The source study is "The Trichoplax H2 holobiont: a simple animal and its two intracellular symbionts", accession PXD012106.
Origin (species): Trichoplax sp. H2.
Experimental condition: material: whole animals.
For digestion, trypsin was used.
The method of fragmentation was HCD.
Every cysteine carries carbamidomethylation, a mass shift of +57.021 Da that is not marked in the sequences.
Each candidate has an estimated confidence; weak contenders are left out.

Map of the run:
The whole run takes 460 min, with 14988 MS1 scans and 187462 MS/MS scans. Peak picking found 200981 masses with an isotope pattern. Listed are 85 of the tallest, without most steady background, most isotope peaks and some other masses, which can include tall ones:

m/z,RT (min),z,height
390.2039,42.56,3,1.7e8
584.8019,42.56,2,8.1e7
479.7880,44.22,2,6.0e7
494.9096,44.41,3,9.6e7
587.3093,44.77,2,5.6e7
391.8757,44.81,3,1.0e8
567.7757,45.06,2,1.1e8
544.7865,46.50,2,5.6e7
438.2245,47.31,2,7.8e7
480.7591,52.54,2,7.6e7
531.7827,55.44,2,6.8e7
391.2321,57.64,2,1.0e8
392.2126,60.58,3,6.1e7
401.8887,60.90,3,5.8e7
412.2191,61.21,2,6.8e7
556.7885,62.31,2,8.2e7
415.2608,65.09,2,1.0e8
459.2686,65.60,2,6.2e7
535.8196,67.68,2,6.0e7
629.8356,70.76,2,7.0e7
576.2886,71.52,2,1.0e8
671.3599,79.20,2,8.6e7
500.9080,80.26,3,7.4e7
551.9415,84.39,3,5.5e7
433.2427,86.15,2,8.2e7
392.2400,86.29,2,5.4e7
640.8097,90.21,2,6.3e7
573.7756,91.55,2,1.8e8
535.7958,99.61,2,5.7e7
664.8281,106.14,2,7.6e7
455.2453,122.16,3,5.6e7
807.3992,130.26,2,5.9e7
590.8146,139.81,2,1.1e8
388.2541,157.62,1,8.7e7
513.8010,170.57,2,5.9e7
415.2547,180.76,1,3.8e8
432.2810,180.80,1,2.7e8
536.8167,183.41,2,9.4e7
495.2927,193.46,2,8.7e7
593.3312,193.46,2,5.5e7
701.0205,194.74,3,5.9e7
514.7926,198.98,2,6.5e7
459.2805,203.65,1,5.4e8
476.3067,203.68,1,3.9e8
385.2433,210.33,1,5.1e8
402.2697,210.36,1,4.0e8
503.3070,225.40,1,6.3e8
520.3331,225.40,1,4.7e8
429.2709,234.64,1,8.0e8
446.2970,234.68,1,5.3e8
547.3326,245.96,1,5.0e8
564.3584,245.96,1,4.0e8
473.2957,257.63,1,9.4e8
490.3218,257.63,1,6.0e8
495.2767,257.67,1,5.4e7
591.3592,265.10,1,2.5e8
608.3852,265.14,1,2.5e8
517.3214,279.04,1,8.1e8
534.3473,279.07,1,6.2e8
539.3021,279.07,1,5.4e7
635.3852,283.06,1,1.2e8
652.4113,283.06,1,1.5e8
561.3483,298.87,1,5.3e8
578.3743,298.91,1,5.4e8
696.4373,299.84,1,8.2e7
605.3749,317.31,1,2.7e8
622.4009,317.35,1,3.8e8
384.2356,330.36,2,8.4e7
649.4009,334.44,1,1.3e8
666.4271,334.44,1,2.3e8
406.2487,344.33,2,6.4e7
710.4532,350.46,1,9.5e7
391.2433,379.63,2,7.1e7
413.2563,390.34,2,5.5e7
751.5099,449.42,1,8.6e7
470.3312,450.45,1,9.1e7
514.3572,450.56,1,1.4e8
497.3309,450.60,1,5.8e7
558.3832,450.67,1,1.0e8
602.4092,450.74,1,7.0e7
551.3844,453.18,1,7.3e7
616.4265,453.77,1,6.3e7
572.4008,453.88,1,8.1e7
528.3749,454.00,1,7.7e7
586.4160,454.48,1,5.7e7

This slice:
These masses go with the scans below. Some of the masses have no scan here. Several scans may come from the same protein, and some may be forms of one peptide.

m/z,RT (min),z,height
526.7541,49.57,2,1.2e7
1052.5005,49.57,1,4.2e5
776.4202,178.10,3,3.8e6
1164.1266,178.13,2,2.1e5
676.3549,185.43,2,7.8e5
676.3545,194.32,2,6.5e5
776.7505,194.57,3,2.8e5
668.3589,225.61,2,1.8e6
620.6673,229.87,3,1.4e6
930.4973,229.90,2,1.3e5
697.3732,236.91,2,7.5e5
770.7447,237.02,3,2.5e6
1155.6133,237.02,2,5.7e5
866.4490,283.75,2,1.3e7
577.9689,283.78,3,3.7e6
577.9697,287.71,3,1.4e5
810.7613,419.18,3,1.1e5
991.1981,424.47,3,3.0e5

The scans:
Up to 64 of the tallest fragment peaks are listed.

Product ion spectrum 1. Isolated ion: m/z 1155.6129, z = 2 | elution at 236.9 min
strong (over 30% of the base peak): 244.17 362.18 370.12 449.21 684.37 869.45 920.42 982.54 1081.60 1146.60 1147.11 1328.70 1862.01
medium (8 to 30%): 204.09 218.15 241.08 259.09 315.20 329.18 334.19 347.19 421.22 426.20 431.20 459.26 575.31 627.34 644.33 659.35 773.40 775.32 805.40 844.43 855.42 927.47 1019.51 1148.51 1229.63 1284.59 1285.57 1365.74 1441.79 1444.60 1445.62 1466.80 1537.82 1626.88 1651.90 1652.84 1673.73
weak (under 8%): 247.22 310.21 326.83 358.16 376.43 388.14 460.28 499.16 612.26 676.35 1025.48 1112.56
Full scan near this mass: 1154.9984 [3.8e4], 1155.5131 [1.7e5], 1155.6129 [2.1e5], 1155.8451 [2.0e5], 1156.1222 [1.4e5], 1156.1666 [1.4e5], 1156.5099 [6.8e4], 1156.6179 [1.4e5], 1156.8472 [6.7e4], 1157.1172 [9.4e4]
Marked peaks: 244.17: y2 +PK; 315.20: y3 +A; 459.26: y5 +GS; 627.34: y7 +PA; 684.37: y8 +G; 869.45: y10 +GQ; 982.54: y11 +I; 1081.60: y12 +V; 1365.74: y15 +GNI; 1466.80: y16 +T; 1537.82: y17 +A; 1651.90: y18 +N; 1862.01: y20 +PI; 362.18: b3 +[-17.0265]-QLH; 449.21: b4 +S; 659.35: b6 +PI; 773.40: b7 +N; 844.43: b8 +A; 1229.63: b12; 1328.70: b13 +V; 1441.79: b14 +I; 1626.88: b16 +GQ; 431.20: b4-18; 927.47: b9-18; 334.19: a3; 421.22: a4; 1146.60: p-18^2+; 1147.11: p-17^2+
Match: [-17.0265]-QLHSPINATGNIVIGQGPAGSAPK
Estimated probability: 99%

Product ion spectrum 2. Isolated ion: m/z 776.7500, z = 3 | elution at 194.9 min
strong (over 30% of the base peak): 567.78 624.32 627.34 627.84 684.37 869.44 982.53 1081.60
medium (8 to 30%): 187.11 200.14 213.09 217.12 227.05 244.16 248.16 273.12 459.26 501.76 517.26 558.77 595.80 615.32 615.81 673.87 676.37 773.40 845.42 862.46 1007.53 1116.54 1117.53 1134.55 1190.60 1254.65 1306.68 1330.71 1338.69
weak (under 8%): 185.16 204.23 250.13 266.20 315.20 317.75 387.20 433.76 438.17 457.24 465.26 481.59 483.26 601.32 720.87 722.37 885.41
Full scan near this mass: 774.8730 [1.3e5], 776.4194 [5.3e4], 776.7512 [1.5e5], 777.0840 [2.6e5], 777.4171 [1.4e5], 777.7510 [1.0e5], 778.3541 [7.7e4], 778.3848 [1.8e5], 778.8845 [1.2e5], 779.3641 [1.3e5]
Against scan 1, the neutral mass is about 18.02 Da heavier. The peaks in common include scan 1's y2, y3, y5, y7, y8, y10, y11 and y12.
Marked peaks: 244.16: y2 +PK; 315.20: y3 +A; 459.26: y5 +GS; 627.34: y7 +PA; 684.37: y8 +G; 869.44: y10 +GQ; 982.53: y11 +I; 1081.60: y12 +V; 676.37: b6; 1134.55: b11; 567.78: b11^2+; 624.32: b12^2+ +I; 673.87: b13^2+ +V; 1007.53: b21^2+; 483.26: y11-17^2+; 773.40: b7-18; 387.20: b7-18^2+; 845.42: b8-17; 501.76: b10-18^2+; 1116.54: b11-18; 1117.53: b11-17; 558.77: b11-18^2+; 615.32: b12-18^2+; 615.81: b12-17^2+; 273.12: int. TGN
Match: QLHSPIN[+0.9840]ATGNIVIGQGPAGSAPK
Estimated probability: 65%
Other contenders: QLHSPINATGN[+0.9840]IVIGQGPAGSAPK (15%)

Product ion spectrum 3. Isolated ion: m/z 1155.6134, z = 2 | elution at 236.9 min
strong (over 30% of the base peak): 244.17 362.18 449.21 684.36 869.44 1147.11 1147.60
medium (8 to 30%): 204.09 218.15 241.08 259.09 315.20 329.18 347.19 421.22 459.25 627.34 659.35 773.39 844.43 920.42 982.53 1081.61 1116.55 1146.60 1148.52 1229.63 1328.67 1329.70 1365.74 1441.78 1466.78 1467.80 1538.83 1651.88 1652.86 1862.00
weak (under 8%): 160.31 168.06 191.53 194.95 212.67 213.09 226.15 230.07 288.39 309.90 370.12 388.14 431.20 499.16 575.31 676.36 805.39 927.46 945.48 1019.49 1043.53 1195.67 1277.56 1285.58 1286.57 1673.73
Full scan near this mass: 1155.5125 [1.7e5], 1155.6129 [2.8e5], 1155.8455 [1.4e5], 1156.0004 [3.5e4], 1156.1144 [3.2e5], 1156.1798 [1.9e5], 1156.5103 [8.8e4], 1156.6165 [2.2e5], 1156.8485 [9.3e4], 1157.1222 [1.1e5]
The same precursor as scan 1 and at about the same time. Shared peaks include scan 1's y8, y10, y11, y12, y15, y16, y18 and y20.
Marked peaks: 244.17: y2 +PK; 315.20: y3 +A; 459.25: y5 +GS; 627.34: y7 +PA; 684.36: y8 +G; 869.44: y10 +GQ; 982.53: y11 +I; 1081.61: y12 +V; 1365.74: y15 +GNI; 1466.78: y16 +T; 1651.88: y18 +NA; 1862.00: y20 +PI; 362.18: b3 +[-17.0265]-QLH; 449.21: b4 +S; 659.35: b6 +PI; 773.39: b7 +N; 844.43: b8 +A; 945.48: b9 +T; 1116.55: b11 +GN; 1229.63: b12 +I; 1441.78: b14 +VI; 226.15: y2-18; 431.20: b4-18; 927.46: b9-18; 421.22: a4; 1146.60: p-18^2+
Match: [-17.0265]-QLHSPINATGNIVIGQGPAGSAPK
Estimated probability: 99%

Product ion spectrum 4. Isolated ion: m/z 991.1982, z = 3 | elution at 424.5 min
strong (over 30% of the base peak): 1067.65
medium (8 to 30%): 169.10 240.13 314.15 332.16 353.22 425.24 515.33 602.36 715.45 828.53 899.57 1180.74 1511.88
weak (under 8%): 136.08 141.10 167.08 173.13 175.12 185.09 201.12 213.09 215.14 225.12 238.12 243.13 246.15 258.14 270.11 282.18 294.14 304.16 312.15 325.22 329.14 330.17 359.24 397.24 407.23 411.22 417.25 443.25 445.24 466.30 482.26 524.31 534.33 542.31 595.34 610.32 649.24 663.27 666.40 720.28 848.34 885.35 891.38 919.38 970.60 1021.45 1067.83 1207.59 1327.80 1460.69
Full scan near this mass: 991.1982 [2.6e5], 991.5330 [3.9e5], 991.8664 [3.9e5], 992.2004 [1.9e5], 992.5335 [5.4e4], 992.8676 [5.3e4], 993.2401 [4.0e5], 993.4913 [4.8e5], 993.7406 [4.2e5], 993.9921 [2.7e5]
Marked peaks: 175.12: y1 +R; 246.15: y2 +A; 359.24: y3 +L; 515.33: y5 +GV; 602.36: y6 +S; 715.45: y7 +L; 828.53: y8 +I; 899.57: y9 +A; 970.60: y10 +A; 1067.65: y11 +P; 534.33: y11^2+; 1180.74: y12 +L; 1327.80: y13 +F; 1511.88: y15 +PS; 243.13: b2 +EL; 330.17: b3 +S; 443.25: b4 +I; 542.31: b5 +V; 1460.69: b14; 225.12: b2-18; 312.15: b3-18; 425.24: b4-18; 524.31: b5-18; 595.34: b6-18; 215.14: a2; 141.10: int. AP-28; 167.08: int. PS-18; 169.10: int. AP; 173.13: int. LS-28; 185.09: int. PS; 201.12: int. LS; 213.09: int. PD; 240.13: int. PAA; 258.14: int. LSG; 270.11: int. GPD; 282.18: int. LPA; 314.15: int. PSF-18; 332.16: int. PSF; 353.22: int. LPAA; 445.24: int. PSFL; 466.30: int. PAAIL; 136.08: imm Y
Match: ELSIVAQGPDYSEAPSFLPAAILSGVLAR
Estimated probability: 99%

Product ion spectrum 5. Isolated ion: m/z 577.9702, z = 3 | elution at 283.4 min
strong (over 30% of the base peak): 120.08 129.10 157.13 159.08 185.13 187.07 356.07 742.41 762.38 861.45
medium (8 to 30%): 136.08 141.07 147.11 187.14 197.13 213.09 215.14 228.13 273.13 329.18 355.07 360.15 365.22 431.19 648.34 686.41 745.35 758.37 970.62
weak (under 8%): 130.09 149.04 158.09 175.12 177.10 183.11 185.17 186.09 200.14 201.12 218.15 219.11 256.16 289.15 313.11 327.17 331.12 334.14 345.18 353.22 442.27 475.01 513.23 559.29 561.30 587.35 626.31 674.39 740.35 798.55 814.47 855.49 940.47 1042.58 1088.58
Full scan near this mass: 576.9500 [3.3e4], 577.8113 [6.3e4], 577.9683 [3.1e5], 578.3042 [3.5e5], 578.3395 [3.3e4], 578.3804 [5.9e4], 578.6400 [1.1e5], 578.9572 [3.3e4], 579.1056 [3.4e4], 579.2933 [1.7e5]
Marked peaks: 147.11: y1 +K; 218.15: y2 +A; 365.22: y3 +F; 183.11: y3^2+; 289.15: y5^2+ +PD; 648.34: y6 +A; 762.38: y7 +N; 861.45: y8 +V; 1088.58: y10 +NL; 187.07: b2 +DA; 331.12: b4 +SG; 758.37: b8; 129.10: y1-18; 130.09: y1-17; 200.14: y2-18; 201.12: y2-17; 559.29: y5-18; 745.35: y7-17; 313.11: b4-18; 513.23: b6-18; 626.31: b7-18; 740.35: b8-18; 159.08: a2; 158.09: int. NA-28; 186.09: int. NA; 187.14: int. TL-28; 197.13: int. TL-18; 213.09: int. PD; 215.14: int. TL; 219.11: int. FA; 228.13: int. LN; 329.18: int. TLN; 334.14: int. DFA; 345.18: int. SGVT; 360.15: int. PDF; 431.19: int. APDF; 442.27: int. TLNL; 120.08: imm F
Match: DASGVTLNLVNAPDFAK
Estimated probability: 99%

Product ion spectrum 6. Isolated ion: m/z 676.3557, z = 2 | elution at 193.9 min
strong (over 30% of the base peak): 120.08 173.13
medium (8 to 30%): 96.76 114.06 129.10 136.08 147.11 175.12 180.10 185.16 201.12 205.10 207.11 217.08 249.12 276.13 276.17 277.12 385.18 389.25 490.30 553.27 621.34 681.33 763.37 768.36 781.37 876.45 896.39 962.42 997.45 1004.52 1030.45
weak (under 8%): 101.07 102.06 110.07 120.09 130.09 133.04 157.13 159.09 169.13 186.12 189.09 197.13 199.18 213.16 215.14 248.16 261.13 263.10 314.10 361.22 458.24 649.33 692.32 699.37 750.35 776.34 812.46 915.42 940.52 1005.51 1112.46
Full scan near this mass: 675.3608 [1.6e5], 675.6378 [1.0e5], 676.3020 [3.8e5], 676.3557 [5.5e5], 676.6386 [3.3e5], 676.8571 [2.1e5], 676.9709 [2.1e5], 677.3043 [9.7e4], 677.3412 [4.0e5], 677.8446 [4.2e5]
Marked peaks: 147.11: y1 +K; 649.33: y6; 763.37: y7 +N; 876.45: y8 +I; 1004.52: y10 +GA; 201.12: b2 +SL; 129.10: y1-18; 130.09: y1-17; 699.37: y7-64; 812.46: y8-64; 940.52: y10-64; 458.24: b5-18; 173.13: a2; 276.13: int. FGA; 120.08: imm F
Match: SLFGAINANAM[+15.9949]VK
Estimated probability: 99%

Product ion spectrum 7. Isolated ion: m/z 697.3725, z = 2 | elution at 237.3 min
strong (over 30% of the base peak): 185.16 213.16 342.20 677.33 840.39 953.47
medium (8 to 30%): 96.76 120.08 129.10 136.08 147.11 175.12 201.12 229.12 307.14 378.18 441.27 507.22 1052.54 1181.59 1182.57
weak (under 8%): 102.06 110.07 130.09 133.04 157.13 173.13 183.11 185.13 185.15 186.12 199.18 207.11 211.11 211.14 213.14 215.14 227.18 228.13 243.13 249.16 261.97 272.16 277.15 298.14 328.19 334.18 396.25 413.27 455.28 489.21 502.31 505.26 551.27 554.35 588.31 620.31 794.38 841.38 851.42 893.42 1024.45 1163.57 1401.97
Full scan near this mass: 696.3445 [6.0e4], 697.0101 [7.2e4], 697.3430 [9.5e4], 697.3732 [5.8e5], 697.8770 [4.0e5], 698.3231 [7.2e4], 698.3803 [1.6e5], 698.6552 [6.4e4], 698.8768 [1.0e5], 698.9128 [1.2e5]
Marked peaks: 147.11: y1 +K; 307.14: y2 +C; 378.18: y3 +A; 507.22: y4 +E; 620.31: y5 +L; 677.33: y6 +G; 840.39: y7 +Y; 953.47: y8 +L; 1052.54: y9 +V; 1181.59: y10 +E; 213.16: b2 +LV; 342.20: b3 +E; 441.27: b4 +V; 554.35: b5 +L; 129.10: y1-18; 130.09: y1-17; 489.21: y4-18; 1163.57: y10-18; 185.16: a2; 413.27: a4; 201.12: int. VE-28; 211.11: int. VE-18; 215.14: int. LE-28; 229.12: int. VE; 243.13: int. LE; 249.16: int. LY-28; 277.15: int. LY; 328.19: int. VEV; 334.18: int. LYG; 102.06: imm E; 133.04: imm C(cam); 136.08: imm Y
Match: LVEVLYGLEACK
Estimated probability: 99%

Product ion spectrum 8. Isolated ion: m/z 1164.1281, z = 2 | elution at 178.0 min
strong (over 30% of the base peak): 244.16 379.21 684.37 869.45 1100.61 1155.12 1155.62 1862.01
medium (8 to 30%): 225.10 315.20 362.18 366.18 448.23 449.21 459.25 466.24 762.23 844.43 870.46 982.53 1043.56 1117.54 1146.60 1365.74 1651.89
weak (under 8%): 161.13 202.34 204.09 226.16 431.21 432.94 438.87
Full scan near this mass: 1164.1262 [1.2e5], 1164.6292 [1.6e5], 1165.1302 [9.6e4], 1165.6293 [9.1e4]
Relative to scan 3, the neutral mass is about 17.03 Da heavier. Recurring here: that scan's y2, y3, y5, y8, y10, y11, y15 and y20. Shifted by that mass: that scan's b3 to 379.21, b4 to 466.24.
Marked peaks: 244.16: y2 +PK; 315.20: y3 +A; 459.25: y5 +GS; 684.37: y8 +GPA; 869.45: y10 +GQ; 982.53: y11 +I; 1365.74: y15; 1862.01: y20; 1043.56: y22^2+ +HS; 379.21: b3 +QLH; 466.24: b4 +S; 226.16: y2-18; 362.18: b3-17; 448.23: b4-18; 449.21: b4-17; 844.43: b8-17; 1155.12: p-18^2+; 1155.62: p-17^2+; 225.10: int. HS
Match: QLHSPINATGNIVIGQGPAGSAPK
Estimated probability: 90%

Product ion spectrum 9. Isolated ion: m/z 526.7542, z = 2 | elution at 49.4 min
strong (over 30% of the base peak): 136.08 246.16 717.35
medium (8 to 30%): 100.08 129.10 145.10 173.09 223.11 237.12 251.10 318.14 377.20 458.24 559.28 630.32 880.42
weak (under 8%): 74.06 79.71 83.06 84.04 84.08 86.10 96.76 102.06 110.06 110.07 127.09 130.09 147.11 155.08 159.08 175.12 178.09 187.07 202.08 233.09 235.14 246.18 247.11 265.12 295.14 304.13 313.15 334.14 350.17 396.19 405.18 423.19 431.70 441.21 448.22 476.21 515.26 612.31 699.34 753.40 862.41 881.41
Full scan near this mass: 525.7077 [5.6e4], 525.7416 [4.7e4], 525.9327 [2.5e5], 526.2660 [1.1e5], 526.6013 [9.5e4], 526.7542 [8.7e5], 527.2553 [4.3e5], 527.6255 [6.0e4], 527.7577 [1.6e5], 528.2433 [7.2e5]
Marked peaks: 175.12: y1 +R; 246.16: y2 +A; 458.24: y4 +PD; 559.28: y5 +T; 630.32: y6 +A; 717.35: y7 +S; 880.42: y8 +Y; 173.09: b2 +AT; 423.19: b4 +YS; 441.21: y4-17; 612.31: y6-18; 699.34: y7-18; 350.17: y7-18^2+; 862.41: y8-18; 431.70: y8-18^2+; 155.08: b2-18; 318.14: b3-18; 405.18: b4-18; 476.21: b5-18; 145.10: a2; 159.08: int. SA; 187.07: int. DA; 223.11: int. YS-28; 233.09: int. YS-18; 237.12: int. TY-28; 247.11: int. TY-18; 251.10: int. YS; 265.12: int. TY; 74.06: imm T; 136.08: imm Y
Match: ATYSATPDAR
Estimated probability: 99%

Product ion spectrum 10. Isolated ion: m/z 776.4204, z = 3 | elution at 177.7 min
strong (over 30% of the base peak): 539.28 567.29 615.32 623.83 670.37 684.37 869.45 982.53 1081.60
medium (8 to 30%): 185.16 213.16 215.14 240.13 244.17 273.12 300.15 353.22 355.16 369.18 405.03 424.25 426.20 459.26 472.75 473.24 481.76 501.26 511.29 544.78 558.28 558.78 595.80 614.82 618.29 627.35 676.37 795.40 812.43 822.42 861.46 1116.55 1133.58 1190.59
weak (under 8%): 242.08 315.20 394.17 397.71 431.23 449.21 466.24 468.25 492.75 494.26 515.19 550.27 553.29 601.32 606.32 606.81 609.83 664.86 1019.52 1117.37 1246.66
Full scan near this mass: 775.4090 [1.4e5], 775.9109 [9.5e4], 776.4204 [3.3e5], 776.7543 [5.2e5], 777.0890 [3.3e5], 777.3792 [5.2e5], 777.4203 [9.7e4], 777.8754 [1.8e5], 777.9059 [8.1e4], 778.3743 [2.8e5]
The same neutral mass as scan 8, in a different charge state and at about the same time. The peaks in common include scan 8's b4, y2, y3, y5, y8, y10 and y11.
Marked peaks: 244.17: y2 +PK; 315.20: y3 +A; 459.26: y5 +GS; 627.35: y7 +PA; 684.37: y8 +G; 812.43: y9 +Q; 869.45: y10 +G; 982.53: y11 +I; 1081.60: y12 +V; 466.24: b4; 676.37: b6 +PI; 861.46: b8 +NA; 431.23: b8^2+; 481.76: b9^2+ +T; 1019.52: b10 +G; 1133.58: b11 +N; 567.29: b11^2+; 1246.66: b12 +I; 623.83: b12^2+; 795.40: y9-17; 397.71: y9-18^2+; 449.21: b4-17; 472.75: b9-18^2+; 473.24: b9-17^2+; 501.26: b10-18^2+; 1116.55: b11-17; 558.28: b11-18^2+; 558.78: b11-17^2+; 614.82: b12-18^2+; 615.32: b12-17^2+; 664.86: b13-17^2+; 185.16: int. IV-28; 213.16: int. IV; 273.12: int. TGN
Match: QLHSPINATGNIVIGQGPAGSAPK
Estimated probability: 99%

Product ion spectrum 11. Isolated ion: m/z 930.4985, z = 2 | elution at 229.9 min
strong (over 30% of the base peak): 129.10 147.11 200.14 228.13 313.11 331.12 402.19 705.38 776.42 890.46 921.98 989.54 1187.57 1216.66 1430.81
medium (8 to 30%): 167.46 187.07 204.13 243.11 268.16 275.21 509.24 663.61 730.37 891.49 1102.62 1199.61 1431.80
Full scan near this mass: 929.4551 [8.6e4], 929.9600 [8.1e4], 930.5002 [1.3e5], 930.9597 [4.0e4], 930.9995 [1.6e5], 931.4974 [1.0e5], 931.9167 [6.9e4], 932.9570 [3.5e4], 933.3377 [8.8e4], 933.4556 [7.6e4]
Against scan 5, the neutral mass is about 128.09 Da heavier. Shared peaks include that scan's b2, b4 and y1. Shifted by that mass: that scan's y6 to 776.42 (y7 here), y7 to 890.46 (y8 here), y8 to 989.54 (y9 here), y10 to 1216.66 (y11 here).
Marked peaks: 147.11: y1 +K; 275.21: y2 +K; 705.38: y6; 776.42: y7 +A; 890.46: y8 +N; 989.54: y9 +V; 1102.62: y10 +L; 1216.66: y11 +N; 1430.81: y13 +TL; 187.07: b2 +DA; 331.12: b4 +SG; 129.10: y1-18; 313.11: b4-18; 921.98: p-17^2+; 200.14: int. AK; 228.13: int. LN
Match: DASGVTLNLVNAPDFAKK
Estimated probability: 99%

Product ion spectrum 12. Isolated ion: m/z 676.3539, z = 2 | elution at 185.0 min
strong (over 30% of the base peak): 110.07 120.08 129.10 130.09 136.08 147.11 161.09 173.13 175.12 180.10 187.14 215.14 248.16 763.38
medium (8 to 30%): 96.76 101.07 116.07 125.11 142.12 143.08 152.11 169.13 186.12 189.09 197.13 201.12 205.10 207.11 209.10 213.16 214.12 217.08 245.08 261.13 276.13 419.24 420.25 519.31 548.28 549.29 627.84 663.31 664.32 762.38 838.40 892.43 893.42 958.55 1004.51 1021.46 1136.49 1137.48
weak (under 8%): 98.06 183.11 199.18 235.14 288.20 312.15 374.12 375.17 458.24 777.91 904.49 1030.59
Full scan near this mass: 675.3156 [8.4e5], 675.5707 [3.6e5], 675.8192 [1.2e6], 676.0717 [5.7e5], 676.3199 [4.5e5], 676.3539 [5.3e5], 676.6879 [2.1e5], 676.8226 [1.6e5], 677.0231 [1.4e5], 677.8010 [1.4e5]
The same precursor as scan 6, but 9 min earlier. Recurring here: that scan's b2, y1, y7 and y10.
Marked peaks: 147.11: y1 +K; 763.38: y7; 1004.51: y10 +GAI; 201.12: b2 +SL; 129.10: y1-18; 130.09: y1-17; 183.11: b2-18; 458.24: b5-18; 173.13: a2; 120.08: imm F
Match: SLFGAINANAM[+15.9949]VK
Estimated probability: 90%

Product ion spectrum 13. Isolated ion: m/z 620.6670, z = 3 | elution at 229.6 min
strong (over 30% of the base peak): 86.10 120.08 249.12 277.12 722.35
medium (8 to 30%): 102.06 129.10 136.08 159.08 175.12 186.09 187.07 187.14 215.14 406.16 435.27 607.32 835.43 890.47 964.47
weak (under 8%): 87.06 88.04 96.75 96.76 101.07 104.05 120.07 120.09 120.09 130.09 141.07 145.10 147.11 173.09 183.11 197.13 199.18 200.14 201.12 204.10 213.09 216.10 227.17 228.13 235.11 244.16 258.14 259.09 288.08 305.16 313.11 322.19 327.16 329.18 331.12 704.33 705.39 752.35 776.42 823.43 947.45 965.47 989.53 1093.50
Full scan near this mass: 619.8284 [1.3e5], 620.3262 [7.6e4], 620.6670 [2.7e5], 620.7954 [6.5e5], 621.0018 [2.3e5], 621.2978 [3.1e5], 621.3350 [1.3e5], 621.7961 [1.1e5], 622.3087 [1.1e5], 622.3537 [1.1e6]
The same neutral mass as scan 11, in a different charge state and at about the same time. The peaks in common include scan 11's b2, b4, y1, y6, y7 and y8.
Marked peaks: 147.11: y1 +K; 705.39: y6; 776.42: y7 +A; 890.47: y8 +N; 187.07: b2 +DA; 331.12: b4 +SG; 129.10: y1-18; 130.09: y1-17; 313.11: b4-18; 88.04: a1; 159.08: a2; 216.10: int. ASG; 258.14: int. GVT; 329.18: int. TLN; 86.10: imm L/I; 87.06: imm N; 120.08: imm F
Match: DASGVTLNLVNAPDFAKK
Estimated probability: 90%

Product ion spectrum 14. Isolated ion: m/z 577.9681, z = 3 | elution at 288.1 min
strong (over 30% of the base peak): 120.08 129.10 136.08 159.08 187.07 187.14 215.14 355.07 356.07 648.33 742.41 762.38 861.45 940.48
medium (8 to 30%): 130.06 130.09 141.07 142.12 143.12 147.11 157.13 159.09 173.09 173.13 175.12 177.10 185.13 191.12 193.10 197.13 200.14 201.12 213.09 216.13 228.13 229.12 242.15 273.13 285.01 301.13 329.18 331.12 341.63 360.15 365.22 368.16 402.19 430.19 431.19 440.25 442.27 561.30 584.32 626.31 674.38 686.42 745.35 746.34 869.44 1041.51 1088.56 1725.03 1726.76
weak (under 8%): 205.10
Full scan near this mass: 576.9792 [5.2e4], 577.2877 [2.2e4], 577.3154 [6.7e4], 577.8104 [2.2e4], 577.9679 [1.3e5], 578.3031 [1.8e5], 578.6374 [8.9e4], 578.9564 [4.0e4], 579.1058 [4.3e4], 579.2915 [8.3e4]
The same precursor as scan 5, but 5 min later. Recurring here: scan 5's b2, b4, y1, y3, y6, y7, y8 and y10.
Marked peaks: 147.11: y1 +K; 365.22: y3 +FA; 648.33: y6 +APD; 762.38: y7 +N; 861.45: y8 +V; 1088.56: y10 +NL; 187.07: b2 +DA; 331.12: b4 +SG; 430.19: b5 +V; 129.10: y1-18; 130.09: y1-17; 200.14: y2-18; 201.12: y2-17; 745.35: y7-17; 626.31: b7-18; 159.08: a2; 329.18: int. TLN; 360.15: int. PDF; 431.19: int. APDF; 442.27: int. TLNL; 120.08: imm F
Match: DASGVTLNLVNAPDFAK
Estimated probability: 99%

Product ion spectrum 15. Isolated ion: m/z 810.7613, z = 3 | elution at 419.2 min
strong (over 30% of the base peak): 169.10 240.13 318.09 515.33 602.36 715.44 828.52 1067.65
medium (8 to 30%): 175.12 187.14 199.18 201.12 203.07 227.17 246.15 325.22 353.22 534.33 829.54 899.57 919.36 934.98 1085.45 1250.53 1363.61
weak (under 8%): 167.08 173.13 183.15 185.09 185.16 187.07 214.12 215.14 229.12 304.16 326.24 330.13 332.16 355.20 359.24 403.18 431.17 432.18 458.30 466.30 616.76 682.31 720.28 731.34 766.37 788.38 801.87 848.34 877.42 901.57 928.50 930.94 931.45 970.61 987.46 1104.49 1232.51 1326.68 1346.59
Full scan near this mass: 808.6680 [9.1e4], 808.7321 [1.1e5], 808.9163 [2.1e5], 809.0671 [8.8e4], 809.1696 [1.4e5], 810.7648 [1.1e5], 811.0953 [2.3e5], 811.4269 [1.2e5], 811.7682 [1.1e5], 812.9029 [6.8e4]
Compared with scan 4, this peptide measures about 541.31 Da lighter. Recurring here: scan 4's y5, y6, y7, y8, y9, y10, y11 and y11^2+. Moved by the same mass: that scan's b14 to 919.36 (b9 here).
Marked peaks: 175.12: y1 +R; 246.15: y2 +A; 359.24: y3 +L; 458.30: y4 +V; 515.33: y5 +G; 602.36: y6 +S; 715.44: y7 +L; 828.52: y8 +I; 899.57: y9 +A; 970.61: y10 +A; 1067.65: y11 +P; 534.33: y11^2+; 848.34: b8; 919.36: b9 +A; 1250.53: b12 +PSF; 1363.61: b13 +L; 1085.45: b11-18; 1232.51: b12-18; 1346.59: b13-17; 167.08: int. PS-18; 169.10: int. AP; 173.13: int. LS-28; 185.09: int. PS; 199.18: int. IL-28; 201.12: int. LS; 227.17: int. IL; 240.13: int. PAA; 332.16: int. PSF; 353.22: int. LPAA; 466.30: int. PAAIL
Match: AQGPDYSEAPSFLPAAILSGVLAR
Estimated probability: 99%

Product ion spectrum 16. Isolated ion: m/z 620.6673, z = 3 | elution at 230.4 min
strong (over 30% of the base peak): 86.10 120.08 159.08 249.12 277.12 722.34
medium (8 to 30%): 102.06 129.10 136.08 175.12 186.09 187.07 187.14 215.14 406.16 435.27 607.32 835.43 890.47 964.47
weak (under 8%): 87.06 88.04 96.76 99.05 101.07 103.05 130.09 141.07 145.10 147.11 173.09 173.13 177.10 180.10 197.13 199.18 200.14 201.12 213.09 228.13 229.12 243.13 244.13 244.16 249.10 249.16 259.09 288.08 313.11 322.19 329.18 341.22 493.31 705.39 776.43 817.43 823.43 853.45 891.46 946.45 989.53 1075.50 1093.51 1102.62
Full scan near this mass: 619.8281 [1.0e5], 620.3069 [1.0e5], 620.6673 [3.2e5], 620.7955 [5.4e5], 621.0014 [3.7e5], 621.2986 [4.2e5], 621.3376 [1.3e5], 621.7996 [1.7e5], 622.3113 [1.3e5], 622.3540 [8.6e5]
The same precursor as scan 13. Recurring here: scan 13's b2, y1, y6, y7 and y8.
Marked peaks: 147.11: y1 +K; 493.31: y4 +FAK; 705.39: y6 +PD; 776.43: y7 +A; 890.47: y8 +N; 989.53: y9 +V; 1102.62: y10 +L; 187.07: b2 +DA; 129.10: y1-18; 130.09: y1-17; 313.11: b4-18; 853.45: b9-18; 88.04: a1; 159.08: a2; 244.13: int. SGV; 329.18: int. TLN; 341.22: int. LNL; 86.10: imm L/I; 87.06: imm N; 120.08: imm F
Match: DASGVTLNLVNAPDFAKK
Estimated probability: 90%

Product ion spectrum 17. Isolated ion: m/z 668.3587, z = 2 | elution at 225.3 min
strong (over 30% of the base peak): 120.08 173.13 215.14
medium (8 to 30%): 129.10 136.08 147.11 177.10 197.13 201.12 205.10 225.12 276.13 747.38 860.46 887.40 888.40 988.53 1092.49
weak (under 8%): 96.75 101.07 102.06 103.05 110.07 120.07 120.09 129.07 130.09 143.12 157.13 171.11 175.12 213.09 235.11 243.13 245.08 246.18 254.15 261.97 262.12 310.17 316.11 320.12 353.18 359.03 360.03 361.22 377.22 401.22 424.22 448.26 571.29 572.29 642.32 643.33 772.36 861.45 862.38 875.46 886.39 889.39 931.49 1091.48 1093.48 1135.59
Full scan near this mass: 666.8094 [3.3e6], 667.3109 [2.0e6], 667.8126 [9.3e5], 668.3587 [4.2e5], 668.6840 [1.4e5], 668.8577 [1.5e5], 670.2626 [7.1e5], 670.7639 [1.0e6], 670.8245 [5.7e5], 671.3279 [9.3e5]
Compared with scan 12, this peptide measures about 15.99 Da lighter. Recurring here: that scan's b2 and y1. Shifted by that mass: scan 12's y7 to 747.38, y10 to 988.53.
Marked peaks: 147.11: y1 +K; 246.18: y2 +V; 377.22: y3 +M; 448.26: y4 +A; 747.38: y7 +NAN; 860.46: y8 +I; 931.49: y9 +A; 988.53: y10 +G; 1135.59: y11 +F; 201.12: b2 +SL; 129.10: y1-18; 130.09: y1-17; 173.13: a2; 101.07: int. GA-28; 129.07: int. GA; 177.10: int. FG-28; 205.10: int. FG; 276.13: int. FGA; 120.08: imm F
Match: SLFGAINANAMVK
Estimated probability: 99%
Probable second peptide in the scan: ELGFDEAFNYK, 2+, precursor 666.81. Ions: 243.13: b2; 310.17: y2; 424.22: y3; 571.29: y4; 642.32: y5; 886.39: y7

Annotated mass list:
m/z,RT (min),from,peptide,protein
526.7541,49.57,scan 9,ATYSATPDAR,D-3-phosphoglycerate dehydrogenase (B3RTC6)
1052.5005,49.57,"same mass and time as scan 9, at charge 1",ATYSATPDAR,D-3-phosphoglycerate dehydrogenase (B3RTC6)
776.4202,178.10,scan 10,QLHSPINATGNIVIGQGPAGSAPK,D-3-phosphoglycerate dehydrogenase (B3RTC6)
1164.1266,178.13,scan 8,QLHSPINATGNIVIGQGPAGSAPK,D-3-phosphoglycerate dehydrogenase (B3RTC6)
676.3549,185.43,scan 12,SLFGAINANAM[+15.9949]VK,D-3-phosphoglycerate dehydrogenase (B3RTC6)
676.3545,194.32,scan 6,SLFGAINANAM[+15.9949]VK,D-3-phosphoglycerate dehydrogenase (B3RTC6)
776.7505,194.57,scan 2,QLHSPIN[+0.9840]ATGNIVIGQGPAGSAPK (uncertain),"D-3-phosphoglycerate dehydrogenase (B3RTC6), if the peptide is right"
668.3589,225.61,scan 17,SLFGAINANAMVK,D-3-phosphoglycerate dehydrogenase (B3RTC6)
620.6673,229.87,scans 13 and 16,DASGVTLNLVNAPDFAKK,D-3-phosphoglycerate dehydrogenase (B3RTC6)
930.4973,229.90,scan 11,DASGVTLNLVNAPDFAKK,D-3-phosphoglycerate dehydrogenase (B3RTC6)
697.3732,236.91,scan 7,LVEVLYGLEACK,D-3-phosphoglycerate dehydrogenase (B3RTC6)
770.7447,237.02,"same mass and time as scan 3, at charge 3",[-17.0265]-QLHSPINATGNIVIGQGPAGSAPK,D-3-phosphoglycerate dehydrogenase (B3RTC6)
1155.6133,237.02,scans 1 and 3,[-17.0265]-QLHSPINATGNIVIGQGPAGSAPK,D-3-phosphoglycerate dehydrogenase (B3RTC6)
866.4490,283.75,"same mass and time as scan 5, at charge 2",DASGVTLNLVNAPDFAK,D-3-phosphoglycerate dehydrogenase (B3RTC6)
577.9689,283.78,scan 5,DASGVTLNLVNAPDFAK,D-3-phosphoglycerate dehydrogenase (B3RTC6)
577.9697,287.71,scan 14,DASGVTLNLVNAPDFAK,D-3-phosphoglycerate dehydrogenase (B3RTC6)
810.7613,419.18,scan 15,AQGPDYSEAPSFLPAAILSGVLAR,D-3-phosphoglycerate dehydrogenase (B3RTC6)
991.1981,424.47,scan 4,ELSIVAQGPDYSEAPSFLPAAILSGVLAR,D-3-phosphoglycerate dehydrogenase (B3RTC6)

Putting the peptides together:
- Scans 1, 3, 4, 5, 6, 7, 8, 9, 10, 11, 12, 13, 14, 15, 16 and 17: 8 peptides of D-3-phosphoglycerate dehydrogenase (TRIADDRAFT_37449, B3RTC6, Trichoplax adhaerens). These scans cover residues 309-321, 340-398, 405-414 and 447-470 of its 520 residues. Scan 2 may belong here too.